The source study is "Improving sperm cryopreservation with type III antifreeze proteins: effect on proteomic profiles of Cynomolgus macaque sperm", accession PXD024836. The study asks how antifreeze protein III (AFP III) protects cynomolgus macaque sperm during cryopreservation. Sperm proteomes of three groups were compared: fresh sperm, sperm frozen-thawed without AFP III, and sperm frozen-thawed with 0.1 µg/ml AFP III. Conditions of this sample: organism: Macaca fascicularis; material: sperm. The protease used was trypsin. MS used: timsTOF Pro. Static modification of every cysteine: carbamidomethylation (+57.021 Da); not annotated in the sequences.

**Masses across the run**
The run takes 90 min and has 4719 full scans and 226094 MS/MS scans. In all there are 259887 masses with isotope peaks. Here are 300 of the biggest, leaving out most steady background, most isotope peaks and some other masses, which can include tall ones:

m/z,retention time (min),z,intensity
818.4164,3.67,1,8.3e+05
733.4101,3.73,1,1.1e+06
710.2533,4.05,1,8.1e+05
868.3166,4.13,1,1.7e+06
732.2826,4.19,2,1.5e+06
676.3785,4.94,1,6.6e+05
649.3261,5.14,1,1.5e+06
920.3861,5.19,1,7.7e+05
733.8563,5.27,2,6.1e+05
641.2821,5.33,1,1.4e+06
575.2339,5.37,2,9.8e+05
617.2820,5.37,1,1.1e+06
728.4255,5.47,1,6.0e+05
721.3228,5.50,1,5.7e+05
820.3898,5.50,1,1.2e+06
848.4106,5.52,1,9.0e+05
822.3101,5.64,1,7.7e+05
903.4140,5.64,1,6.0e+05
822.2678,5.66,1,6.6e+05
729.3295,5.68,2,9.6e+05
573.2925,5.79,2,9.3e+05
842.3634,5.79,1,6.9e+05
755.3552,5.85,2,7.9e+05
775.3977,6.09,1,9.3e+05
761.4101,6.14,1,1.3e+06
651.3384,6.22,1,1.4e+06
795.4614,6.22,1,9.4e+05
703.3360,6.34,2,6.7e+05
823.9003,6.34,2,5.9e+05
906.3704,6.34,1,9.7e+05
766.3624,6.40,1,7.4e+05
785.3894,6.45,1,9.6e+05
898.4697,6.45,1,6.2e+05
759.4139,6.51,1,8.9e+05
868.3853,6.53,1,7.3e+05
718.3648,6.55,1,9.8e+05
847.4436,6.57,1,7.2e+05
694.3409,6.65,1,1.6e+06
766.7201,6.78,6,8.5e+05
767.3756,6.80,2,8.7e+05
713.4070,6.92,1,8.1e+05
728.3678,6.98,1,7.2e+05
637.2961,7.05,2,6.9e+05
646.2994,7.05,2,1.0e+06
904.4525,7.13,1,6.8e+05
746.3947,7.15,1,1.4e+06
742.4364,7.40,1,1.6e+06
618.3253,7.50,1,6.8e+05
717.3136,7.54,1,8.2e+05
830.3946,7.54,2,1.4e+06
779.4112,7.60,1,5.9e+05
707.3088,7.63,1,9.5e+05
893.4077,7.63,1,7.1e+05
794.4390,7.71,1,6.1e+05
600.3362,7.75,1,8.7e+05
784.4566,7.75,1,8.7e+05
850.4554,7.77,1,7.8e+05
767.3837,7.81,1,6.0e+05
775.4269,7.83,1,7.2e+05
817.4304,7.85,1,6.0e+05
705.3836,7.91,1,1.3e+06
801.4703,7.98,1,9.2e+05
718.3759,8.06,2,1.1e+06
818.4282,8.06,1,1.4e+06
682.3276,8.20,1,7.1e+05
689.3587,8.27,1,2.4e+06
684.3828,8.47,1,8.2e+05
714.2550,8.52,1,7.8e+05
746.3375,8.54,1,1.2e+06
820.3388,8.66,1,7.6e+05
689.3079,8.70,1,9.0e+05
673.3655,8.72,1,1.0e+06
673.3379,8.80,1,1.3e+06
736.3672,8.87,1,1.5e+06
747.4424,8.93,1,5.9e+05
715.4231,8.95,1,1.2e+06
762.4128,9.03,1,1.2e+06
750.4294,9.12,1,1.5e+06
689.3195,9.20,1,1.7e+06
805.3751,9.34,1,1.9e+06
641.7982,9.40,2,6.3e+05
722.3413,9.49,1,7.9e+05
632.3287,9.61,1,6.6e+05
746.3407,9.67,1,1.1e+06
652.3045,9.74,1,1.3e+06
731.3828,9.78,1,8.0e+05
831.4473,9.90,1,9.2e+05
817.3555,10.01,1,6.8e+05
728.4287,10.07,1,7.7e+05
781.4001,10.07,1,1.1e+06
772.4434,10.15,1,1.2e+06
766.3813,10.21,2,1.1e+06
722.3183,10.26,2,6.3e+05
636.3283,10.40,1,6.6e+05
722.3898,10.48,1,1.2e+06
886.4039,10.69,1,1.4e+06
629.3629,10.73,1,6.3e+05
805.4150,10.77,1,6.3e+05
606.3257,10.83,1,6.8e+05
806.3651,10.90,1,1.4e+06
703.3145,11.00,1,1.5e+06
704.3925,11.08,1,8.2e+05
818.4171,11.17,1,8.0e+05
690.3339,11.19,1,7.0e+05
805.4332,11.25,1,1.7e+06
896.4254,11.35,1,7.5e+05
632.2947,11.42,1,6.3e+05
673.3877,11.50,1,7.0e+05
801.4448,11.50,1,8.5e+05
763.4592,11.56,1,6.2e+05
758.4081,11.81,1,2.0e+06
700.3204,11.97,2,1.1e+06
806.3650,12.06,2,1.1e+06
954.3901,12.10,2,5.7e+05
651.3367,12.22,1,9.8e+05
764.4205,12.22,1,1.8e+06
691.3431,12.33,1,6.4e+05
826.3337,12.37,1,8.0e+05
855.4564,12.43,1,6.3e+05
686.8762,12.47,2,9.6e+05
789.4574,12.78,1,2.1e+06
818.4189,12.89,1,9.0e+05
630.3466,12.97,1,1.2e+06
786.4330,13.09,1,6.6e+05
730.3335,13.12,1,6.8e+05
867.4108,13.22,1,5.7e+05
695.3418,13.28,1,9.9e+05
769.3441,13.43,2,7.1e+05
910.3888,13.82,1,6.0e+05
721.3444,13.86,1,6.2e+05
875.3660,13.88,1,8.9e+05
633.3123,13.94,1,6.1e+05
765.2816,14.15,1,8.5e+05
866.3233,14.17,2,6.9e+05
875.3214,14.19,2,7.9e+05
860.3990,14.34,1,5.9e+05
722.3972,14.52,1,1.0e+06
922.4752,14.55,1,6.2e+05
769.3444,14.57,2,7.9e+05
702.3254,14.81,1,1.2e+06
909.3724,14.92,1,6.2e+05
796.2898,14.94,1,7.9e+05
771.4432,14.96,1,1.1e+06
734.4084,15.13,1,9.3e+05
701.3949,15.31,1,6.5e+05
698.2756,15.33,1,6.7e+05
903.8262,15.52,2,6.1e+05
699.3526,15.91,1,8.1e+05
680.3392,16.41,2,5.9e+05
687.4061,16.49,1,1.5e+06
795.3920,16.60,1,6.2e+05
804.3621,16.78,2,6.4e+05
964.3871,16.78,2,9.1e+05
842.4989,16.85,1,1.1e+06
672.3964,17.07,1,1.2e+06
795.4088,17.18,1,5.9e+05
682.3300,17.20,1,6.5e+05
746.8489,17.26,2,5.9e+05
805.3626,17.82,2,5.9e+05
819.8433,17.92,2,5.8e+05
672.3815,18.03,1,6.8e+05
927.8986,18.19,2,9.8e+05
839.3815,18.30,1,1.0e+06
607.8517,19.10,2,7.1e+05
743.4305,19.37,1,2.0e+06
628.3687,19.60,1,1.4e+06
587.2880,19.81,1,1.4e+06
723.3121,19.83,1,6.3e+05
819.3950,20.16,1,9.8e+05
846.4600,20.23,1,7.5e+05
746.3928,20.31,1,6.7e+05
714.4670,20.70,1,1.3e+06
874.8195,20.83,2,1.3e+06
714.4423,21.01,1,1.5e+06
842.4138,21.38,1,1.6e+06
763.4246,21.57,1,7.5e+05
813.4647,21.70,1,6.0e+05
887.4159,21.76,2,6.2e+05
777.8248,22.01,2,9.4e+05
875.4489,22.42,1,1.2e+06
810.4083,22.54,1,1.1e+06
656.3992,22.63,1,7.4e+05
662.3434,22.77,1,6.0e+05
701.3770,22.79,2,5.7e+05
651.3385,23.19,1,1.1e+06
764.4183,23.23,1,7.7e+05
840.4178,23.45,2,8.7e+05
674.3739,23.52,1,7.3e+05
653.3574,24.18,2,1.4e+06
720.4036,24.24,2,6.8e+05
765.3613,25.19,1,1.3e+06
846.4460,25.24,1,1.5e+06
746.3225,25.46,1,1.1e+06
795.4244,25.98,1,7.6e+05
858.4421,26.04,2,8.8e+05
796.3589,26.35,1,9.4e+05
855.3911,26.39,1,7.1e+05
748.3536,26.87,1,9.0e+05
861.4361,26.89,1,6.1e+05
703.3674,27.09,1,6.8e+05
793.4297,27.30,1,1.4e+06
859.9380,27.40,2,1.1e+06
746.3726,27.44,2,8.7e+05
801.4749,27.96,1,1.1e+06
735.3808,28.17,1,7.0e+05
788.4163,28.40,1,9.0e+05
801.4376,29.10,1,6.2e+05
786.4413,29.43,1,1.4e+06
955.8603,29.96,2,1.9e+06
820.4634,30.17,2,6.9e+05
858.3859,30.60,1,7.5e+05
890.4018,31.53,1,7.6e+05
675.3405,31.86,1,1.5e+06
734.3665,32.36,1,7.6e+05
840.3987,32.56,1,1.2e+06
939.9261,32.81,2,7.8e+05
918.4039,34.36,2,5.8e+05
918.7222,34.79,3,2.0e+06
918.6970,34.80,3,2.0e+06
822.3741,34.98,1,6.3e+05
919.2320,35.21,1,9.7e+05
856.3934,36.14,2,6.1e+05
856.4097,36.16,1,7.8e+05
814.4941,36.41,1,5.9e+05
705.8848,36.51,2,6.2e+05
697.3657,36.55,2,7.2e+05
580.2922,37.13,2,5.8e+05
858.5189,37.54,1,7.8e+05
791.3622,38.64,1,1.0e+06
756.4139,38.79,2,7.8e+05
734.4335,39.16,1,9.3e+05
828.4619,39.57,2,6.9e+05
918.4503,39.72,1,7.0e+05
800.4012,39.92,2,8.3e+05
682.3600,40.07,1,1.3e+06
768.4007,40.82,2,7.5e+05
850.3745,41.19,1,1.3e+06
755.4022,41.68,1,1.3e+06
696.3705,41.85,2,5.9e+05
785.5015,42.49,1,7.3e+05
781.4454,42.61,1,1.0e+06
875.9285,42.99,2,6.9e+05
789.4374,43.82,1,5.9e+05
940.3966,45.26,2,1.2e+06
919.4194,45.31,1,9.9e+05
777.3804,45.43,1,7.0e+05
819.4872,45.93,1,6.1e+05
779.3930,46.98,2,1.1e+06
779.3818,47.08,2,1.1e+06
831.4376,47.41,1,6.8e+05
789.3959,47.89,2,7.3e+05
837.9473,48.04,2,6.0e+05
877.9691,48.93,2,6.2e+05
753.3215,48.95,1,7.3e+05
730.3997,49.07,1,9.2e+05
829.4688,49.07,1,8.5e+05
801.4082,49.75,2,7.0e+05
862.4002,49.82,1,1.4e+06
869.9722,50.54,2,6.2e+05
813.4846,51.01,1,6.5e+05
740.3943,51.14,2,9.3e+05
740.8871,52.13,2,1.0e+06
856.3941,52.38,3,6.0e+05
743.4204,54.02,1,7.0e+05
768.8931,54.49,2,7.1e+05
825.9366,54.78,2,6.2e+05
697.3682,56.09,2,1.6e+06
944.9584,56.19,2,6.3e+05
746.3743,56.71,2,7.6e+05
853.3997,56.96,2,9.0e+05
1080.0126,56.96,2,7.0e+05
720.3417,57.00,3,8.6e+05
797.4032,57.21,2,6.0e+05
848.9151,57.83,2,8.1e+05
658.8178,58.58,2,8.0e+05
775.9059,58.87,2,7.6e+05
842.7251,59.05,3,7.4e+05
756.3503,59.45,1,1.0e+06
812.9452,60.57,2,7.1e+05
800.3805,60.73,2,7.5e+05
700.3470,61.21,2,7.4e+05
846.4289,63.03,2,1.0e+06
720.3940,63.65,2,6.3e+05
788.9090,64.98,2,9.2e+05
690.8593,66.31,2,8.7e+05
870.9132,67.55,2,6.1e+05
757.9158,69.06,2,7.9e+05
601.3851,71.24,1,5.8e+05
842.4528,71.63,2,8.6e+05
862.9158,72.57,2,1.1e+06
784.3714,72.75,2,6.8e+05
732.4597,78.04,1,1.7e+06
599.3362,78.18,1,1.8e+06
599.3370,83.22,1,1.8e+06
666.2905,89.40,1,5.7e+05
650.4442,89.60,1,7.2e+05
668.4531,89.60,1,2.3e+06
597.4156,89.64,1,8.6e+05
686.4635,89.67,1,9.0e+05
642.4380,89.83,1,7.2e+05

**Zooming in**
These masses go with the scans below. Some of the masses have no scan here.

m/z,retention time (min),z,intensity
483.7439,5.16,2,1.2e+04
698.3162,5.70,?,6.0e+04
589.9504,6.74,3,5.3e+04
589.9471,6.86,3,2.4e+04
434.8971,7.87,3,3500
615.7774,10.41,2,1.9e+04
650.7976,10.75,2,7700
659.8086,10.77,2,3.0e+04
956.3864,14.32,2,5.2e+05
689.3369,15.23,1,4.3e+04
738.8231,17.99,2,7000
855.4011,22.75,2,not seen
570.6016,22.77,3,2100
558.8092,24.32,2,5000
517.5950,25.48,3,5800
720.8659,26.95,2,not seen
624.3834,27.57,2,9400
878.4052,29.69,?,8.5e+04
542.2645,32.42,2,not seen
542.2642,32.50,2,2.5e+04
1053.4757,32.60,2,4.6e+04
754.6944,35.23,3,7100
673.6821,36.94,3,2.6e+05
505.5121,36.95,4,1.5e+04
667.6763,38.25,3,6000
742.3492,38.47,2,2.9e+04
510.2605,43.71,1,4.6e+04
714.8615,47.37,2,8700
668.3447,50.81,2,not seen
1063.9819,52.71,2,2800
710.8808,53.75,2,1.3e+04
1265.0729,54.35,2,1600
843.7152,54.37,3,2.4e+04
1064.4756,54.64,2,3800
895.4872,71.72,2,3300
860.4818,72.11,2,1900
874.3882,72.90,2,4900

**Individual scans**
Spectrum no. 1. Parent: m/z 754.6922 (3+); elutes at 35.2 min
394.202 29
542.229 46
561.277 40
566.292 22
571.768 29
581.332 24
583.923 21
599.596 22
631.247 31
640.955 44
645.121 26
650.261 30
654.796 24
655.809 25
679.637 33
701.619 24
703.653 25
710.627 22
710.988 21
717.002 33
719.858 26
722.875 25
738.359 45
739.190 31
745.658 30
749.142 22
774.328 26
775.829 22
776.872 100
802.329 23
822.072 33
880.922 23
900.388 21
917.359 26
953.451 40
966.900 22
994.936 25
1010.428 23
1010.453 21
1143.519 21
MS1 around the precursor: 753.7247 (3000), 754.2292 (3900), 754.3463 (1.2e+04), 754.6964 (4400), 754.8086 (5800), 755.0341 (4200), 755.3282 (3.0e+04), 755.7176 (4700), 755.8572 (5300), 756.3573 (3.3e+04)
Explained peaks:
* 953.451 = y8+
* 561.277 = y10++
* 776.872 = y14++
* 880.922 = y16++
* 717.002 = y19+++
Assignment: LLDCAHDSTKPAQSSLYEAR (speculative)

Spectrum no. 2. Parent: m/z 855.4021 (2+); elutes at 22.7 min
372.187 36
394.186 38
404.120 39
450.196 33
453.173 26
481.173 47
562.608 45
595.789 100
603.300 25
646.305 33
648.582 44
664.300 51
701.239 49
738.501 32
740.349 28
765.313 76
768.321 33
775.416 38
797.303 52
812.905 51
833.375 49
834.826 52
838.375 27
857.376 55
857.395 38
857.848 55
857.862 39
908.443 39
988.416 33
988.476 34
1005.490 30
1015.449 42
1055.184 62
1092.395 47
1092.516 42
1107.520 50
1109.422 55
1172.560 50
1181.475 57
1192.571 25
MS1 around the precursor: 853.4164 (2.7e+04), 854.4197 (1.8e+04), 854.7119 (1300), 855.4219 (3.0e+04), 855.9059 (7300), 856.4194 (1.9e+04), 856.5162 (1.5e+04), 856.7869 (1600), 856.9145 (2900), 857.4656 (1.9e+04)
Explained peaks:
* 603.300 = y5+
* 740.349 = y6+
* 908.443 = y8+
* 1005.490 = y9+
* 1092.516 = y10+
* 450.196 = b4+
* 1107.520 = b11+
* 988.476 = y9-NH3+
* 1172.560 = y11-NH3+
Assignment: SAYQAPSPPAHSGFHR (good)

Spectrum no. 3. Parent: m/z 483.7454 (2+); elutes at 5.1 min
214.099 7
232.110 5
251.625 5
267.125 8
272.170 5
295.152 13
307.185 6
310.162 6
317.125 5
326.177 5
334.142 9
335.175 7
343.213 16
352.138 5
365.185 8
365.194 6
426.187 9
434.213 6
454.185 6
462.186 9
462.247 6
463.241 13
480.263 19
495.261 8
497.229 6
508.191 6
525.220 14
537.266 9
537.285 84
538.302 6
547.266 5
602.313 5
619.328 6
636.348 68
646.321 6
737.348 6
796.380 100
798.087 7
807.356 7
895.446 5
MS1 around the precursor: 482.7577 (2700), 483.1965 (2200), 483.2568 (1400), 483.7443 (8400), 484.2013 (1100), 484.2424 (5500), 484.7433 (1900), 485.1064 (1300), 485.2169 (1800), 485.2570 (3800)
Explained peaks:
* 272.170 = y2+
* 480.263 = y4+
* 537.285 = y5+
* 636.348 = y6+
* 796.380 = y7+
* 895.446 = y8+
* 326.177 = y3-NH3+
* 463.241 = y4-NH3+
* 619.328 = y6-NH3+
* 310.162 = y6-NH3++
* 317.125 = int(CVG)
* 454.185 = int(CVGH)
Assignment: AVCVGHAPR (firm)

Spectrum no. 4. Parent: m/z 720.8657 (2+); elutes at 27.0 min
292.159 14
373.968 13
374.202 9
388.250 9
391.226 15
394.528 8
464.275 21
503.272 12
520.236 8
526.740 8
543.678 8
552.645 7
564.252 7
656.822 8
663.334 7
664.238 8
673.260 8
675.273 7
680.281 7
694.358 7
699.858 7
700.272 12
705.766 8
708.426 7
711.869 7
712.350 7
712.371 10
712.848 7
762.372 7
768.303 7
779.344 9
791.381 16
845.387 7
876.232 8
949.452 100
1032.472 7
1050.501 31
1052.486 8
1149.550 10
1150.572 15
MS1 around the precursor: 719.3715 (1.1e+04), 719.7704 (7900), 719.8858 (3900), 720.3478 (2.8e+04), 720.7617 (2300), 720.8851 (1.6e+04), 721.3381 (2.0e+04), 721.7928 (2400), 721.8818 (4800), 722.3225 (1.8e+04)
Explained peaks:
* 388.250 = y3+
* 503.272 = y4+
* 949.452 = y8+
* 1050.501 = y9+
* 1149.550 = y10+
* 656.822 = y11++
* 292.159 = b2+
* 391.226 = b3+
* 791.381 = b7+
* 1032.472 = y9-H2O+
* 374.202 = b3-NH3+
* 711.869 = p-H2O++
* 712.350 = p-NH3++
* 712.371 = p-H2O++ 13C
* 712.848 = p-NH3++ 13C
Assignment: KYVTPSDFDQLK (good)

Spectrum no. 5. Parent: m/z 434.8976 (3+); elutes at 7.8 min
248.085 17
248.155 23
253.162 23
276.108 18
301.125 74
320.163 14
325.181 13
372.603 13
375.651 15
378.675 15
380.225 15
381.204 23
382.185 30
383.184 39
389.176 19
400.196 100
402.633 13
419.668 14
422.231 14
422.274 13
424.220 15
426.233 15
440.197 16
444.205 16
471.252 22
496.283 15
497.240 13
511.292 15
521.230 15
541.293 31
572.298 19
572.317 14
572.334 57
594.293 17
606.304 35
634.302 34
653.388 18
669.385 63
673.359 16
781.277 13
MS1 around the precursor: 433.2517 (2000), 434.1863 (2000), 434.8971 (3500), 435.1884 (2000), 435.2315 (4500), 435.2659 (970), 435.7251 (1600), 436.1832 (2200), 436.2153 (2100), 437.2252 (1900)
Explained peaks:
* 248.155 = y2+
* 572.334 = y5+
* 669.385 = y6+
* 301.125 = b2+
* 400.196 = b3+
* 497.240 = b4+
* 634.302 = b5+
* 471.252 = b8++
* 382.185 = b3-H2O+
* 606.304 = a5+
* 325.181 = int(PIN)
* 426.233 = int(PINT)
Assignment: HYVPHPPINTK (firm)

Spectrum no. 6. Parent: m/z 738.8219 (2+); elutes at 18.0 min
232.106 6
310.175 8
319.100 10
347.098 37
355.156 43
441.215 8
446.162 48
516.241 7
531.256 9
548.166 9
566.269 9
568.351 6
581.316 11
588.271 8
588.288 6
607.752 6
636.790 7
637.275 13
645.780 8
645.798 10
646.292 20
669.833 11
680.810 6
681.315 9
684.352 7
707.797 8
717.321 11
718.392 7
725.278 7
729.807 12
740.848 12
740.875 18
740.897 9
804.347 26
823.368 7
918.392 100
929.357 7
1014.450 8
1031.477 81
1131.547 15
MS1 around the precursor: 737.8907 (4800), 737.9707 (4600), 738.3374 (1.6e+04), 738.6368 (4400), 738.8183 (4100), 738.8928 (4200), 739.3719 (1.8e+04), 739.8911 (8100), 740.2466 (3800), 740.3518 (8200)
Explained peaks:
* 441.215 = y3+
* 588.288 = y4+
* 717.321 = y5+
* 804.347 = y6+
* 918.392 = y7+
* 1031.477 = y8+
* 516.241 = y8++
* 645.798 = y10++
* 681.315 = y11++
* 347.098 = b3+
* 446.162 = b4+
* 1014.450 = y8-NH3+
* 636.790 = y10-H2O++
* 637.275 = y10-NH3++
* 319.100 = a3+
* 729.807 = p-H2O++
Assignment: DACVINSEFHER (firm)

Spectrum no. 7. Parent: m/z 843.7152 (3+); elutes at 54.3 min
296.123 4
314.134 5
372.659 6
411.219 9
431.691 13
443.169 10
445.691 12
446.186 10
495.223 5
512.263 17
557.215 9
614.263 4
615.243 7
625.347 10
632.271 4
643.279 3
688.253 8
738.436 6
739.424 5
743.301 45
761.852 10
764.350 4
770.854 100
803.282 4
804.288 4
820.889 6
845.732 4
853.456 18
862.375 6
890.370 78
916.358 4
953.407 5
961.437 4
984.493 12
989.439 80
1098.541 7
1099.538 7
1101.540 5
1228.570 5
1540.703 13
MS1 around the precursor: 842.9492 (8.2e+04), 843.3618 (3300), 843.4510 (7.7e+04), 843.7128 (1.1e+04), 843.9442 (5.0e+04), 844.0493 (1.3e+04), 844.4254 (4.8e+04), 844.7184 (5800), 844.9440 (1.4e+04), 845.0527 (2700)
Explained peaks:
* 411.219 = y3+
* 512.263 = y4+
* 625.347 = y5+
* 738.436 = y6+
* 853.456 = y7+
* 984.493 = y8+
* 1098.541 = y9+
* 1540.703 = y13+
* 770.854 = y13++
* 615.243 = b5+
* 743.301 = b6+
* 890.370 = b7+
* 445.691 = b7++
* 989.439 = b8+
* 495.223 = b8++
* 761.852 = y13-H2O++
* 643.279 = b11-NH3++
* 862.375 = a7+
* 961.437 = a8+
* 296.123 = int(PSE-H2O)
* 314.134 = int(PSE)
* 443.169 = int(PSEE)
* 557.215 = int(PSEEN)
* 688.253 = int(PSEENM)
* 1099.538 = y9+ 13C
Assignment: AHQYDQFVPSEENMDLLTTYK (firm)

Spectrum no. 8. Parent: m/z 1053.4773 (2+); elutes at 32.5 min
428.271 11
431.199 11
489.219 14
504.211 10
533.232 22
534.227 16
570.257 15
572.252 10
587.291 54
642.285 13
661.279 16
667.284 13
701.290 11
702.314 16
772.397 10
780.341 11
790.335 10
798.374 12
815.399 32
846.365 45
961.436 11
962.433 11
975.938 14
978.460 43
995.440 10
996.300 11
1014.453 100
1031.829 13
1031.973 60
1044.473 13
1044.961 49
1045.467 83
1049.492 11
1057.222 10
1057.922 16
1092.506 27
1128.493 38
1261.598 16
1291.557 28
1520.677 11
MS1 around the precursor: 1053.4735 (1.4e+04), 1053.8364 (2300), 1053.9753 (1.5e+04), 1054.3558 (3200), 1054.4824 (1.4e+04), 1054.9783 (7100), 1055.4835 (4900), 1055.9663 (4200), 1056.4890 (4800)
Explained peaks:
* 533.232 = y4+
* 661.279 = y5+
* 846.365 = y7+
* 1014.453 = y9+
* 1128.493 = y10+
* 1291.557 = y11+
* 587.291 = b5+
* 702.314 = b6+
* 815.399 = b7+
* 978.460 = b8+
* 1092.506 = b9+
* 570.257 = b5-NH3+
* 798.374 = b7-NH3+
* 961.436 = b8-NH3+
* 1044.473 = p-H2O++
* 1044.961 = p-NH3++
* 962.433 = b8-NH3+ 13C
* 1045.467 = p-NH3++ 13C
Assignment: GVCK(carb)VDLYNPAGQQDQDR (tentative)

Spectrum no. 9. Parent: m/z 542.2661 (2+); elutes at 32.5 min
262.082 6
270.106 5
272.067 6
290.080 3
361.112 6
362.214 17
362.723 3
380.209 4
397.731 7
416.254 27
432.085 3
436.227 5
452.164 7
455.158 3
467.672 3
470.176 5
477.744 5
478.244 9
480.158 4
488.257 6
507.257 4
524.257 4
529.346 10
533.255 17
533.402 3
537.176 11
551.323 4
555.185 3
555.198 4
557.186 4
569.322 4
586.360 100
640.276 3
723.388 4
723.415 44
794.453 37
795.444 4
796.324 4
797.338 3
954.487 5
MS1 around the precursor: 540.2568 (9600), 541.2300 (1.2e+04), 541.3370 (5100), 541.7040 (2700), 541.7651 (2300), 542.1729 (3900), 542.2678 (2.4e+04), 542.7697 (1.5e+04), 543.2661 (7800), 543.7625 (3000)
Explained peaks:
* 416.254 = y4+
* 529.346 = y5+
* 586.360 = y6+
* 723.415 = y7+
* 362.214 = y7++
* 794.453 = y8+
* 397.731 = y8++
* 954.487 = y9+
* 477.744 = y9++
* 290.080 = b2+
* 361.112 = b3+
* 555.198 = b5+
* 796.324 = b8+
* 272.067 = b2-H2O+
* 480.158 = b4-H2O+
* 537.176 = b5-H2O+
* 262.082 = a2+
* 533.255 = p-H2O++
Assignment: ECAHGIGAIR (firm)

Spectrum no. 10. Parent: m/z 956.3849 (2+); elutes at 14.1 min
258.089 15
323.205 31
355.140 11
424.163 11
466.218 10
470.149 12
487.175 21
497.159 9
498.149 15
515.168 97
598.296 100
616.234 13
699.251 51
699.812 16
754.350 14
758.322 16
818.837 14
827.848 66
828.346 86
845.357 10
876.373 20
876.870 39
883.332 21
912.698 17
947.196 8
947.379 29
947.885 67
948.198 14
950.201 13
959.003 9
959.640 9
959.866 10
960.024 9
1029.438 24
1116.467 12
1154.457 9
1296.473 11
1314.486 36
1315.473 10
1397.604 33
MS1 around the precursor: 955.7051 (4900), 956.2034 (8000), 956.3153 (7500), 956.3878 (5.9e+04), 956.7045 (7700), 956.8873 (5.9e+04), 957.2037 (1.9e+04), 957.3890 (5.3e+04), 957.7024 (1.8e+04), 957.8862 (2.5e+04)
Explained peaks:
* 598.296 = y5+
* 758.322 = y6+
* 845.357 = y7+
* 1029.438 = y9+
* 1116.467 = y10+
* 1397.604 = y13+
* 827.848 = y15++
* 876.373 = y16++
* 258.089 = b2+
* 355.140 = b3+
* 515.168 = b4+
* 699.251 = b6+
* 883.332 = b8+
* 1154.457 = b11+
* 1314.486 = b12+
* 818.837 = b15++
* 497.159 = b4-H2O+
* 1296.473 = b12-H2O+
* 487.175 = a4+
* 947.379 = p-H2O++
* 947.885 = p-NH3++
* 323.205 = int(PPK)
* 616.234 = int(PSPSSC)
* 828.346 = y15++ 13C
* 876.870 = y16++ 13C
Assignment: CPPCPSPSPSSCPPKPC (firm)

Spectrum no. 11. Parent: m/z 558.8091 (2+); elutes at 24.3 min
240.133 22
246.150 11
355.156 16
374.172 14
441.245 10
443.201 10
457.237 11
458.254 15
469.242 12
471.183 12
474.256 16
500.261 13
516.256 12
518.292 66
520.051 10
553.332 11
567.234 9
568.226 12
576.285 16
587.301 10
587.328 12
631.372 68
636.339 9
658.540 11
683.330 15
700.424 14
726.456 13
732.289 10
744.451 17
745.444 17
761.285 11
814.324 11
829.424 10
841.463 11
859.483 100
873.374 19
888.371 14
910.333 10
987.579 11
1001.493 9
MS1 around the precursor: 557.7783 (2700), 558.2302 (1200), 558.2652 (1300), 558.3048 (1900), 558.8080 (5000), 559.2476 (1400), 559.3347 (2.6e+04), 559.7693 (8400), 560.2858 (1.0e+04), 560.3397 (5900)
Explained peaks:
* 518.292 = y4+
* 631.372 = y5+
* 744.451 = y6+
* 859.483 = y7+
* 987.579 = y8+
* 829.424 = b7+
* 841.463 = y7-H2O+
* 240.133 = b2-H2O+
* 355.156 = b3-H2O+
Assignment: EKDILTELR (firm)

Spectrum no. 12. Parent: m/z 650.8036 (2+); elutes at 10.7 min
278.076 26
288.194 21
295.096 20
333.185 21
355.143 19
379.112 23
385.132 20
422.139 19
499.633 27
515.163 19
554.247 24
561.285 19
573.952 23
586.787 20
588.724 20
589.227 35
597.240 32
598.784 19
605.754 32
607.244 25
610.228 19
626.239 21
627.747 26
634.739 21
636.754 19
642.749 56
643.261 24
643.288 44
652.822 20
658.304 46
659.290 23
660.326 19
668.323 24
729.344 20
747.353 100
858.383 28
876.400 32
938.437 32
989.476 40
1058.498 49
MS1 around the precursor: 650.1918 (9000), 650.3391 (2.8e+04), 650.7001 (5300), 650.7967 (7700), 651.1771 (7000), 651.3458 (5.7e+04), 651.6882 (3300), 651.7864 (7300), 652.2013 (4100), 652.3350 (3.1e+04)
Explained peaks:
* 288.194 = y2+
* 660.326 = y5+
* 747.353 = y6+
* 876.400 = y7+
* 989.476 = y8+
* 1058.498 = y9+
* 554.247 = b5+
* 643.288 = y5-NH3+
* 729.344 = y6-H2O+
* 858.383 = y7-H2O+
* 295.096 = b3-NH3+
Assignment: NQS(-h2o)LESEQDLR (good)

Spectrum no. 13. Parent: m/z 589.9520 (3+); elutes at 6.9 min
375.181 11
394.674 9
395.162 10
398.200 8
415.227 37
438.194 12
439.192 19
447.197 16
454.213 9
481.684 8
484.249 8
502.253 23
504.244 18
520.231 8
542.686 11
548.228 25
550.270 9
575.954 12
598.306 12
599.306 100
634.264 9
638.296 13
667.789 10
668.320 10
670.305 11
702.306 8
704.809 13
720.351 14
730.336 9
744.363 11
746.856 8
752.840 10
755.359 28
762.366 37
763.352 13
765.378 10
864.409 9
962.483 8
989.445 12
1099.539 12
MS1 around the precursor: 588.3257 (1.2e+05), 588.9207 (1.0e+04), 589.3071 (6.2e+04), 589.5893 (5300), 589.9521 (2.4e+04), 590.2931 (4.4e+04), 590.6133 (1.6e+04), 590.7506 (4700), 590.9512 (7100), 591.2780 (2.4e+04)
Explained peaks:
* 415.227 = y4+
* 502.253 = y5+
* 599.306 = y6+
* 762.366 = y7+
* 962.483 = y9+
* 1099.539 = y10+
* 550.270 = y10++
* 755.359 = y13++
* 447.197 = b7++
* 398.200 = y4-NH3+
* 484.249 = y5-H2O+
* 744.363 = y7-H2O+
* 746.856 = y13-NH3++
* 394.674 = b6-H2O++
* 438.194 = b7-H2O++
* 989.445 = b8-NH3+
* 668.320 = b11-H2O++
* 548.228 = int(CLHH)
Assignment: SK(carb)CLHHSIYPSPGNK (fair) or (carb)-SKCLHHSIYPSPGNK (speculative)
The fragments leave the site open.

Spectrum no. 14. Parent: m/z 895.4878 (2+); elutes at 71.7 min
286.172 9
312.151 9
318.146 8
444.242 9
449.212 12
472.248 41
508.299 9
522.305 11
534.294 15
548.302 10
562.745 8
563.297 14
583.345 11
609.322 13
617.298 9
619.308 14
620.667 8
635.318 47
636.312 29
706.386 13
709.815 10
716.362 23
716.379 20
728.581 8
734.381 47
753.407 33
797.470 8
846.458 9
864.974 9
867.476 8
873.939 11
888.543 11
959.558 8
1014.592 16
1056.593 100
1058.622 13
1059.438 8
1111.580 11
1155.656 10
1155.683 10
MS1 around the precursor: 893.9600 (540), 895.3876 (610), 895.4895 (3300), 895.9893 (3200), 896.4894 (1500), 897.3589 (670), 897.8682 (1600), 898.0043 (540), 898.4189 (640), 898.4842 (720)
Explained peaks:
* 846.458 = y7+
* 959.558 = y8+
* 1056.593 = y9+
* 1155.683 = y10+
* 286.172 = b3+
* 472.248 = b4+
* 635.318 = b5+
* 734.381 = b6+
* 617.298 = b5-H2O+
* 716.379 = b6-H2O+
* 706.386 = b12-H2O++
* 449.212 = int(WYV)
Assignment: ATLWYVPLSLK(carb)NVDK (speculative)

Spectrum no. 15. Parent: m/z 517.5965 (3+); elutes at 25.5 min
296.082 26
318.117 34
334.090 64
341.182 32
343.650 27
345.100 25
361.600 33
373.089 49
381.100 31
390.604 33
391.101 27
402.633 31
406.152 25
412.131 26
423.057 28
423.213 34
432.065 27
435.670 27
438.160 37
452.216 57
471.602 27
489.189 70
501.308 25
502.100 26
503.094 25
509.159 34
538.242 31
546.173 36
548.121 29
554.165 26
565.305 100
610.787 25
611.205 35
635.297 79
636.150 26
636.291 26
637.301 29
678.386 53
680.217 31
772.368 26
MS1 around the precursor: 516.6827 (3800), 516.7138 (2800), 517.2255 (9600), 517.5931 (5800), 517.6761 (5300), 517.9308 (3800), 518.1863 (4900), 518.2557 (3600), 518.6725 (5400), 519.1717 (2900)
Explained peaks:
* 423.213 = y3+
* 538.242 = y4+
* 635.297 = y5+
* 772.368 = y6+
* 452.216 = b4+
* 565.305 = b5+
* 678.386 = b6+
* 489.189 = int(PDFE)
Assignment: SVHQIITHPDFEK (firm)

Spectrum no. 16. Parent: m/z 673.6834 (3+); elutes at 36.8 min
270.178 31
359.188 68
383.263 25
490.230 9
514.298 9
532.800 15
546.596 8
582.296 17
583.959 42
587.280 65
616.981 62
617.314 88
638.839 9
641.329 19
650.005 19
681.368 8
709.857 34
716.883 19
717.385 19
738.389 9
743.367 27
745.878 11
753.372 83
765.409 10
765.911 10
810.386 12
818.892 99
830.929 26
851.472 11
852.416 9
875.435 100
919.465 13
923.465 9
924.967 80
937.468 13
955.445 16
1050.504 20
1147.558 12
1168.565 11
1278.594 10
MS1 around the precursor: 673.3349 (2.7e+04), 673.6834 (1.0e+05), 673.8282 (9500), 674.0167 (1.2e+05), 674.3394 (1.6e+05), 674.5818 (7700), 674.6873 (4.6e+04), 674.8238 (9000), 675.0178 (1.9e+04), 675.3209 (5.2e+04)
Explained peaks:
* 359.188 = y3+
* 490.230 = y4+
* 587.280 = y5+
* 743.367 = y7+
* 955.445 = y9+
* 1168.565 = y11+
* 641.329 = y12++
* 709.857 = y13++
* 753.372 = y14++
* 818.892 = y15++
* 875.435 = y16++
* 583.959 = y16+++
* 924.967 = y17++
* 616.981 = y17+++
* 650.005 = y18+++
* 270.178 = b3+
* 383.263 = b4+
* 514.298 = b5+
* 738.389 = b7+
* 851.472 = b8+
* 532.800 = b10++
* 638.839 = b12++
* 716.883 = b14++
* 765.409 = b15++
* 830.929 = b16++
* 810.386 = y15-NH3++
* 617.314 = y17+++ 13C
* 717.385 = b14++ 13C
* 765.911 = b15++ 13C
Assignment: AVVLMSHLGRPDGVPMPDK (firm)

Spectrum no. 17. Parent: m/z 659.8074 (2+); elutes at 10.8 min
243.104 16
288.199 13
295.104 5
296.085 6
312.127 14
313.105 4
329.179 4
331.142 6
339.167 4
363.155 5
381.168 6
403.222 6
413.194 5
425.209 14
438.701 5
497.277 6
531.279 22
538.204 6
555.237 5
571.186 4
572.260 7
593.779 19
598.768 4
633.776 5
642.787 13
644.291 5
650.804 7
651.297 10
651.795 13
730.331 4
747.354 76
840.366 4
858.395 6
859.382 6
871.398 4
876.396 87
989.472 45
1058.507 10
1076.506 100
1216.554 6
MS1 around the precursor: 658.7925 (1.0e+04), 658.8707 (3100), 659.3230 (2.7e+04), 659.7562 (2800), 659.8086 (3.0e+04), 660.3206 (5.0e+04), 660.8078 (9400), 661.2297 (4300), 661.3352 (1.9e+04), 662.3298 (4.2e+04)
Against scan 12, the neutral mass is about 18.01 Da heavier. The peaks in common include scan 12's y2+, y6+, y7+ and y8+. Moved by the same mass: scan 12's b5+ to 572.260, y9+ to 1076.506.
Explained peaks:
* 288.199 = y2+
* 403.222 = y3+
* 531.279 = y4+
* 747.354 = y6+
* 876.396 = y7+
* 438.701 = y7++
* 989.472 = y8+
* 1076.506 = y9+
* 243.104 = b2+
* 572.260 = b5+
* 730.331 = y6-NH3+
* 858.395 = y7-H2O+
* 1058.507 = y9-H2O+
* 593.779 = y10-H2O++
* 312.127 = b3-H2O+
* 313.105 = b3-NH3+
* 425.209 = b4-H2O+
* 555.237 = b5-NH3+
* 650.804 = p-H2O++
* 651.297 = p-NH3++
* 329.179 = int(QSL)
* 651.795 = p-NH3++ 13C
Assignment: NQSLESEQDLR (firm)

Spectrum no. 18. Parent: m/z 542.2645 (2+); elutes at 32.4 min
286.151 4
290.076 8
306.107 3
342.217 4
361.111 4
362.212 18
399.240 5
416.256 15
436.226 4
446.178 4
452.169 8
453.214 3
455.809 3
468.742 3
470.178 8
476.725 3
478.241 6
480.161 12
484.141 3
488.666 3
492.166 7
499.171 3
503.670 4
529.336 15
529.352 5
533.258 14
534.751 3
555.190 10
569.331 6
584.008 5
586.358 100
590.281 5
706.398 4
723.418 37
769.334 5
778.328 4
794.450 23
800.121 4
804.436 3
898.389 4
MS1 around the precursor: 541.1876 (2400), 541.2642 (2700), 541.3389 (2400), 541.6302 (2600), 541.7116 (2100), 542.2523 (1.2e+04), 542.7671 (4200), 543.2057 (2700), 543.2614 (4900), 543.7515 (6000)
Same precursor as scan 9 and at about the same time. The peaks in common include scan 9's b3+, b5+, y4+, y5+, y6+, y7+, y7++ and y8+.
Explained peaks:
* 416.256 = y4+
* 529.336 = y5+
* 586.358 = y6+
* 723.418 = y7+
* 362.212 = y7++
* 794.450 = y8+
* 290.076 = b2+
* 361.111 = b3+
* 555.190 = b5+
* 569.331 = y6-NH3+
* 706.398 = y7-NH3+
* 480.161 = b4-H2O+
* 778.328 = b8-H2O+
* 533.258 = p-H2O++
Assignment: ECAHGIGAIR (firm)

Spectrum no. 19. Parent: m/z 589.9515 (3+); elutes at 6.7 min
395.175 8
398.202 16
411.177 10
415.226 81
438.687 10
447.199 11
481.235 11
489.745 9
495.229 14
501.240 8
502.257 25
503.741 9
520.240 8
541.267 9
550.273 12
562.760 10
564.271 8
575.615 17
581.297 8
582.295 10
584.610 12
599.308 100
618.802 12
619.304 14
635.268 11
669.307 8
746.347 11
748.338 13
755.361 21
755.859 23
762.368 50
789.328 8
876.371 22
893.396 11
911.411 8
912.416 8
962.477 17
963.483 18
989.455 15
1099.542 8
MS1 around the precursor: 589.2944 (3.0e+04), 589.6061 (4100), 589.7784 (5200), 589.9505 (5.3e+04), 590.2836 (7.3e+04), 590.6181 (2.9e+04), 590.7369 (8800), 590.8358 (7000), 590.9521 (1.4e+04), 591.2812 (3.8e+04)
Explained peaks:
* 415.226 = y4+
* 502.257 = y5+
* 599.308 = y6+
* 762.368 = y7+
* 962.477 = y9+
* 1099.542 = y10+
* 550.273 = y10++
* 618.802 = y11++
* 755.361 = y13++
* 669.307 = b5+
* 893.396 = b7+
* 447.199 = b7++
* 503.741 = b8++
* 398.202 = y4-NH3+
* 581.297 = y6-H2O+
* 541.267 = y10-H2O++
* 746.347 = y13-H2O++
* 789.328 = b6-NH3+
* 395.175 = b6-NH3++
* 876.371 = b7-NH3+
* 438.687 = b7-NH3++
* 989.455 = b8-NH3+
* 495.229 = b8-NH3++
* 411.177 = int(CLH)
* 501.240 = int(HSIY)
* 619.304 = y11++ 13C
* 755.859 = y13++ 13C
* 963.483 = y9+ 13C
Assignment: SK(carb)CLHHSIYPSPGNK (fair) or (carb)-SKCLHHSIYPSPGNK (speculative)
The fragments leave the site open.

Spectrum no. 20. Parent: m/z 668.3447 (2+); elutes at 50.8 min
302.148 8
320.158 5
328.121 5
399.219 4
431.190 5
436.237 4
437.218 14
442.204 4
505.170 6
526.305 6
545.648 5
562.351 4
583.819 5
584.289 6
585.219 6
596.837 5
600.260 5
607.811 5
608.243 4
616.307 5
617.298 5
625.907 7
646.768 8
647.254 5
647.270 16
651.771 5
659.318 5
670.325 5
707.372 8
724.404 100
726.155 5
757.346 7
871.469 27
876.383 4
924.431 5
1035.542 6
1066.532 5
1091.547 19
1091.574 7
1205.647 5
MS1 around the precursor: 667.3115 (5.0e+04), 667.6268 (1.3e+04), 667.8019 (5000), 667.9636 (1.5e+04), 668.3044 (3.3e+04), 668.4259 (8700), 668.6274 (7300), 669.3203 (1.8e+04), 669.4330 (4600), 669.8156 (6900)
Explained peaks:
* 526.305 = y4+
* 724.404 = y6+
* 871.469 = y7+
* 436.237 = y7++
* 1091.547 = y9+
* 302.148 = b3+
* 707.372 = y6-NH3+
Assignment: MLGYFPTTIHR (firm)

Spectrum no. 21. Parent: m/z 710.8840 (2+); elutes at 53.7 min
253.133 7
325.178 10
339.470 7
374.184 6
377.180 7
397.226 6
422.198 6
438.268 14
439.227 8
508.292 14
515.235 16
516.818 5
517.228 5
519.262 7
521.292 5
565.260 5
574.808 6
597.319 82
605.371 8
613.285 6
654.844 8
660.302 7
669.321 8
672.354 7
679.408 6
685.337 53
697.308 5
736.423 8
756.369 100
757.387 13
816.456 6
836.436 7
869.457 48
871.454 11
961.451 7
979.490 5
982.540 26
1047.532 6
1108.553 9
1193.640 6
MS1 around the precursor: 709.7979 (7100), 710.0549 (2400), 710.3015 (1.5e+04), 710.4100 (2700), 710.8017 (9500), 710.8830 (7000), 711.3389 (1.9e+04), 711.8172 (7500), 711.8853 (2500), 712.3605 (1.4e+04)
Explained peaks:
* 515.235 = y4+
* 685.337 = y6+
* 756.369 = y7+
* 869.457 = y8+
* 982.540 = y9+
* 1193.640 = y11+
* 597.319 = y11++
* 325.178 = b3+
* 439.227 = b4+
* 736.423 = b7+
* 422.198 = b4-NH3+
* 438.268 = int(PNLL)
Assignment: LNPNLLAGIHCAK (firm)

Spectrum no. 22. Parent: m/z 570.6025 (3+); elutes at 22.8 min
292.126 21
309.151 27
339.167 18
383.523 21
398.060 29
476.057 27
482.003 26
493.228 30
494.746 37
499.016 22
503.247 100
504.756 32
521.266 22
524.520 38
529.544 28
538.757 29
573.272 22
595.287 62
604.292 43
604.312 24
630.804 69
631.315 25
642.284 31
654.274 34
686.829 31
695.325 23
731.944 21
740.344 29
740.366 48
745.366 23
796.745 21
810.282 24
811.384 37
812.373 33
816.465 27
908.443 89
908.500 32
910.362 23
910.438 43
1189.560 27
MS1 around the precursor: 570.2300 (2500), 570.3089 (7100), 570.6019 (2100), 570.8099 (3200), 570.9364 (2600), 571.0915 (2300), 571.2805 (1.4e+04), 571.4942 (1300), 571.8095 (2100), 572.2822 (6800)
Explained peaks:
* 740.344 = y6+
* 811.384 = y7+
* 908.443 = y8+
* 503.247 = y9++
* 1189.560 = y11+
* 595.287 = y11++
* 630.804 = y12++
* 292.126 = int(SGF)
Assignment: SAYQAPSPPAHSGFHR (good)

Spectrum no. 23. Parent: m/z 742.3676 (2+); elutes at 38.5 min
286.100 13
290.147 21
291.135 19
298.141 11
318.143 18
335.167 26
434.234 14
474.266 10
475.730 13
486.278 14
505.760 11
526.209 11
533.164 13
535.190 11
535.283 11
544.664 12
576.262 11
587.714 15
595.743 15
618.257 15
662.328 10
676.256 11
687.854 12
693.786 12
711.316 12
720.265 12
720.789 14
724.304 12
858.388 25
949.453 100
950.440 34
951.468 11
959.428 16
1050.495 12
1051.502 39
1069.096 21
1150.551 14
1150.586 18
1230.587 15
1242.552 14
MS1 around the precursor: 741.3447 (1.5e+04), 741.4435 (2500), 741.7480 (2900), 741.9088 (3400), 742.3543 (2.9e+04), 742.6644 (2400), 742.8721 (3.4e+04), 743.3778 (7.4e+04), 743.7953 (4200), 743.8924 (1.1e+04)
Explained peaks:
* 949.453 = y8+
* 1050.495 = y9+
* 335.167 = b2+
* 434.234 = b3+
* 535.283 = b4+
* 318.143 = b2-NH3+
Assignment: K(carb)YVTPSDFDQLK (speculative)

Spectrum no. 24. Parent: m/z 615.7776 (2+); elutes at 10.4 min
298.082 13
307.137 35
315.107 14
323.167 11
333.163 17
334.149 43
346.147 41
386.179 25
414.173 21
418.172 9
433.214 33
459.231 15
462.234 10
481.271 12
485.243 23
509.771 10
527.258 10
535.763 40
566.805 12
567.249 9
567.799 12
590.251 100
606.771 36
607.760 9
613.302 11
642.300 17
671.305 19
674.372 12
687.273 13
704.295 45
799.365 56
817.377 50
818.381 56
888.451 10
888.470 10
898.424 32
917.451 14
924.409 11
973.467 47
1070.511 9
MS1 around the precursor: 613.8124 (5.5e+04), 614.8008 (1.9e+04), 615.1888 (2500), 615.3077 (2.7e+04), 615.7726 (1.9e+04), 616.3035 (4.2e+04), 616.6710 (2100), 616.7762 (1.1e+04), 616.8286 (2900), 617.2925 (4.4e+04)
Explained peaks:
* 307.137 = y2+
* 590.251 = y5+
* 704.295 = y6+
* 817.377 = y7+
* 973.467 = y9+
* 1070.511 = y10+
* 535.763 = y10++
* 315.107 = b3+
* 414.173 = b4+
* 527.258 = b5+
* 924.409 = b9+
* 418.172 = y3-H2O+
* 687.273 = y6-NH3+
* 799.365 = y7-H2O+
* 898.424 = y8-H2O+
* 386.179 = a4+
* 606.771 = p-H2O++
* 481.271 = int(PGVIN)
Assignment: CPGVINPGECK (firm)

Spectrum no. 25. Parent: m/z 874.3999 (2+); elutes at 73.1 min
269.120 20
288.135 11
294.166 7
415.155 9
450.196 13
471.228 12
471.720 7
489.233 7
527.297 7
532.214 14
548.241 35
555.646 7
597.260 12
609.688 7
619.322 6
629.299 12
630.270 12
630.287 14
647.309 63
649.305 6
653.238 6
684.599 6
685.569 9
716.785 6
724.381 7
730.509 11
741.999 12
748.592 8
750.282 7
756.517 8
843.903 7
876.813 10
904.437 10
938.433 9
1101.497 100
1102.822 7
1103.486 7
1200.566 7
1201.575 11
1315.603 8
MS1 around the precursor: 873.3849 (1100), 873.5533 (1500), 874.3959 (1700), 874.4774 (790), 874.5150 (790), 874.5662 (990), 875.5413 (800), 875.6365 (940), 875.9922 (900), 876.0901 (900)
Explained peaks:
* 450.196 = y4+
* 597.260 = y5+
* 1101.497 = y9+
* 1200.566 = y10+
* 548.241 = b5+
* 647.309 = b6+
* 269.120 = b3-H2O+
* 629.299 = b6-H2O+
* 630.287 = b6-NH3+
Assignment: ASQFNVPMLYFMGDK (good)

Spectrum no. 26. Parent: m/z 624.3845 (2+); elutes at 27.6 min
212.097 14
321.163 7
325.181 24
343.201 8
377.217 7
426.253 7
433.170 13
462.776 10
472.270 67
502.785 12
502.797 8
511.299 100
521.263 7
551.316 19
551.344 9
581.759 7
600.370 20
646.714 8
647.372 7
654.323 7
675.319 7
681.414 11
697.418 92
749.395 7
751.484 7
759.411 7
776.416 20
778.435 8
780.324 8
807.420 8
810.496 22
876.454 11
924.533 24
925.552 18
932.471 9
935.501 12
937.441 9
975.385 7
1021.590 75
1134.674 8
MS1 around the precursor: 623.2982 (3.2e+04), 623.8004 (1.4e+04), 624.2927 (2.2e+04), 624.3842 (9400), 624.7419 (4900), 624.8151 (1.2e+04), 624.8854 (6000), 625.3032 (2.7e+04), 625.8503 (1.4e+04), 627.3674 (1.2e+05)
Explained peaks:
* 472.270 = y4+
* 600.370 = y5+
* 697.418 = y6+
* 810.496 = y7+
* 924.533 = y8+
* 462.776 = y8++
* 1021.590 = y9+
* 511.299 = y9++
* 1134.674 = y10+
* 551.344 = b5+
* 502.785 = y9-NH3++
* 325.181 = int(IPN)
Assignment: IIPNLPKPEVK (firm)

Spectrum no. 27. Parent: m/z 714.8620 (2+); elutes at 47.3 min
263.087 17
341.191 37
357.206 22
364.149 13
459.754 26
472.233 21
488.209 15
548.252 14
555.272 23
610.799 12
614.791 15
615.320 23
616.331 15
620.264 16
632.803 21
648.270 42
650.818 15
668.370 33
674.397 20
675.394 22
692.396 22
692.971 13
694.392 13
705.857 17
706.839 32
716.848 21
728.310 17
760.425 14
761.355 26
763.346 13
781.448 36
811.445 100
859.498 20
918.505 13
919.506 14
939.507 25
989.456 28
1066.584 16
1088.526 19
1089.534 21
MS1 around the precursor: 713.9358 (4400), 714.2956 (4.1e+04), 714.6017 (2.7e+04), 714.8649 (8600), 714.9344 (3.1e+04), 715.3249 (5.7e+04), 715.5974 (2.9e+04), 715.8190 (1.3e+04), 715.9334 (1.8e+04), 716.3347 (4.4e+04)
Explained peaks:
* 341.191 = y3+
* 555.272 = y5+
* 668.370 = y6+
* 781.448 = y7+
* 918.505 = y8+
* 459.754 = y8++
* 364.149 = b3+
* 648.270 = b5+
* 761.355 = b6+
* 989.456 = b8+
* 1088.526 = b9+
* 632.803 = b11-H2O++
* 705.857 = p-H2O++
* 919.506 = y8+ 13C
* 1089.534 = b9+ 13C
Assignment: AEYFHILDVHGK (firm)

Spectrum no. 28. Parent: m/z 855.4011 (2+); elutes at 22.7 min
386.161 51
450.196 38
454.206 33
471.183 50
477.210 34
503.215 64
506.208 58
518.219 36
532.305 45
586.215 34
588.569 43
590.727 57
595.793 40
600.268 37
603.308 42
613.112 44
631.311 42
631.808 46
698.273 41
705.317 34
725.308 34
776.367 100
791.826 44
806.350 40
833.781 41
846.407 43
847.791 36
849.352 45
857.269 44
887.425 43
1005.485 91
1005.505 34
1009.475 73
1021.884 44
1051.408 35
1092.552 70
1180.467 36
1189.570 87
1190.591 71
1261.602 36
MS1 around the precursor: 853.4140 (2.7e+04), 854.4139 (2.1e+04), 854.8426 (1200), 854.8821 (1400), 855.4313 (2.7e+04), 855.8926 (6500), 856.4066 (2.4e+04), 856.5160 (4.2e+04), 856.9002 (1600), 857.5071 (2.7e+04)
Same precursor as scan 2 and at about the same time. Shared peaks include scan 2's b4+, y5+ and y9+.
Explained peaks:
* 603.308 = y5+
* 1005.505 = y9+
* 1092.552 = y10+
* 1189.570 = y11+
* 776.367 = y14++
* 450.196 = b4+
* 705.317 = b7+
* 503.215 = b5-H2O+
* 600.268 = b6-H2O+
* 846.407 = p-H2O++
Assignment: SAYQAPSPPAHSGFHR (good)

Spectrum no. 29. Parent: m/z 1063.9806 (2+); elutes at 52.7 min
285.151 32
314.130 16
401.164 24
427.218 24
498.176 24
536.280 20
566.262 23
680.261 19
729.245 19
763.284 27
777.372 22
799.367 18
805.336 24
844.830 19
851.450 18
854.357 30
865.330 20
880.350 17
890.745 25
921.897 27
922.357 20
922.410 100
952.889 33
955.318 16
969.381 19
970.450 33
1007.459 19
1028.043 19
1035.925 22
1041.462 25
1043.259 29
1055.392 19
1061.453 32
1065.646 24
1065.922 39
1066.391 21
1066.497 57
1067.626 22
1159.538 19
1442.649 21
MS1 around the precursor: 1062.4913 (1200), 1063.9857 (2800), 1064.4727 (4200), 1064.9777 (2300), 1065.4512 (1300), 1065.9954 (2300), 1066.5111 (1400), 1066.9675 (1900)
Explained peaks:
* 536.280 = y4+
* 1442.649 = y12+
* 285.151 = b3+
* 799.367 = b8+
* 805.336 = y7-NH3+
* 1041.462 = b10-H2O+
Assignment: NGLPSESNPYVFNGDFVDR (tentative)

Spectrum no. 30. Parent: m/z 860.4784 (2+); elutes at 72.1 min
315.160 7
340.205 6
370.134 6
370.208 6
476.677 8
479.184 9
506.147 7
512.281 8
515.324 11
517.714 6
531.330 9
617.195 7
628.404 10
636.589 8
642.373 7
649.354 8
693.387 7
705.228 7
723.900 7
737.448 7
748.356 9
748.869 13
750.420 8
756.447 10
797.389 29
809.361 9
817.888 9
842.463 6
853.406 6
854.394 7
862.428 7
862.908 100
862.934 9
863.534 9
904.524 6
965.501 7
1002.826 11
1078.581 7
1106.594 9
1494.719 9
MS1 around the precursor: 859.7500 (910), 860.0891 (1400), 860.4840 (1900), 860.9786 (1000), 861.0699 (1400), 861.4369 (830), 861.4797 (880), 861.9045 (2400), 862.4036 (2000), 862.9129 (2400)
Explained peaks:
* 750.420 = y6+
* 965.501 = y8+
* 1078.581 = y9+
* 642.373 = b7+
* 737.448 = b8-H2O+
Assignment: LGSGLTILSQPLMYVK (tentative)

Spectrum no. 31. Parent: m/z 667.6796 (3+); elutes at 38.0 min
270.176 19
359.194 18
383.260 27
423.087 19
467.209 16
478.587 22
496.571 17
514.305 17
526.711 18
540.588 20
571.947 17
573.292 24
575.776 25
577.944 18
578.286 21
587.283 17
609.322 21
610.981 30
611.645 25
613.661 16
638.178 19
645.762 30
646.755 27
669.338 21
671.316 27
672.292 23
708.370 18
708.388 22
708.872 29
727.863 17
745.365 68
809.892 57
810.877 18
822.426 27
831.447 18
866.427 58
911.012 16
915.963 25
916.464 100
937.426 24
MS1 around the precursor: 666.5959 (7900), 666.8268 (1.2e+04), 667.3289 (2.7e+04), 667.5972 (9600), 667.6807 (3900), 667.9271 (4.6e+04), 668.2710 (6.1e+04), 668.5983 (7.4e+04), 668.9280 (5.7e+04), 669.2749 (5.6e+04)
Explained peaks:
* 359.194 = y3+
* 587.283 = y5+
* 937.426 = y9+
* 575.776 = y11++
* 809.892 = y15++
* 866.427 = y16++
* 915.963 = y17++
* 610.981 = y17+++
* 270.176 = b3+
* 383.260 = b4+
* 514.305 = b5+
* 669.338 = y6-NH3+
Assignment: AVVLMSHLGRPD(-h2o)GVPMPDK (speculative)

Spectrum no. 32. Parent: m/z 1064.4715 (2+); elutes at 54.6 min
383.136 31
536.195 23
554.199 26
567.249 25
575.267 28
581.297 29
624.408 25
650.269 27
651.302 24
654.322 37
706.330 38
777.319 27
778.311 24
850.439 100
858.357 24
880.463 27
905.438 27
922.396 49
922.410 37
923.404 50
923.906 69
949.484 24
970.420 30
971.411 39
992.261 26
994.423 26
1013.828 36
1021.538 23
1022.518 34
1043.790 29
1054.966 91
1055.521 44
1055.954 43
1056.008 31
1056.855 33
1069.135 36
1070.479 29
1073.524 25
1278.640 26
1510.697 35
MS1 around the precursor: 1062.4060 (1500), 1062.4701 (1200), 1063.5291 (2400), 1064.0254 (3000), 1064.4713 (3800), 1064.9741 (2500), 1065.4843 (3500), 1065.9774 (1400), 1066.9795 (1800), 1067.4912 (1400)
Explained peaks:
* 651.302 = y5+
* 970.420 = y8+
* 922.410 = y16++
* 1055.954 = p-NH3++
Assignment: NGLPSESNPYVFN(deam)GDFVDR (tentative)

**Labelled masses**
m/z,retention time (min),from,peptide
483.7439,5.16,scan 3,AVCVGHAPR
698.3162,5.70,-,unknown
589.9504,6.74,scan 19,SK(carb)CLHHSIYPSPGNK (site uncertain)
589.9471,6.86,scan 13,SK(carb)CLHHSIYPSPGNK (site uncertain)
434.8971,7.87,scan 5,HYVPHPPINTK
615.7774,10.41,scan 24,CPGVINPGECK
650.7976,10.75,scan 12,NQS(-h2o)LESEQDLR
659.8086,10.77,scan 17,NQSLESEQDLR
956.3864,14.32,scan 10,CPPCPSPSPSSCPPKPC
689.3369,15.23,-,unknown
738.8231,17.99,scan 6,DACVINSEFHER
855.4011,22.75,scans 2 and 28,SAYQAPSPPAHSGFHR
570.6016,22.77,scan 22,SAYQAPSPPAHSGFHR
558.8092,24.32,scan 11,EKDILTELR
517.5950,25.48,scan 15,SVHQIITHPDFEK
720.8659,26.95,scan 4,KYVTPSDFDQLK
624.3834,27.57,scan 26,IIPNLPKPEVK
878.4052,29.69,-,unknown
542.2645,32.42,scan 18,ECAHGIGAIR
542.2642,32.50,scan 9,ECAHGIGAIR
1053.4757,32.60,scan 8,GVCK(carb)VDLYNPAGQQDQDR (only a guess)
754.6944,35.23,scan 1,LLDCAHDSTKPAQSSLYEAR (only a guess)
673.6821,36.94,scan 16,AVVLMSHLGRPDGVPMPDK
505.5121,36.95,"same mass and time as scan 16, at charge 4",AVVLMSHLGRPDGVPMPDK
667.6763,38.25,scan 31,AVVLMSHLGRPD(-h2o)GVPMPDK (only a guess)
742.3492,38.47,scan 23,K(carb)YVTPSDFDQLK (only a guess)
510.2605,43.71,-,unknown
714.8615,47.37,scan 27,AEYFHILDVHGK
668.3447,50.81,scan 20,MLGYFPTTIHR
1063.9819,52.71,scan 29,NGLPSESNPYVFNGDFVDR (uncertain)
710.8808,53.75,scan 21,LNPNLLAGIHCAK
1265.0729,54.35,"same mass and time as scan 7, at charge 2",AHQYDQFVPSEENMDLLTTYK
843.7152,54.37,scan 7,AHQYDQFVPSEENMDLLTTYK
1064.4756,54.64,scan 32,NGLPSESNPYVFN(deam)GDFVDR (only a guess)
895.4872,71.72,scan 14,ATLWYVPLSLK(carb)NVDK (only a guess)
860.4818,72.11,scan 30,LGSGLTILSQPLMYVK (uncertain)
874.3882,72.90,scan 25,ASQFNVPMLYFMGDK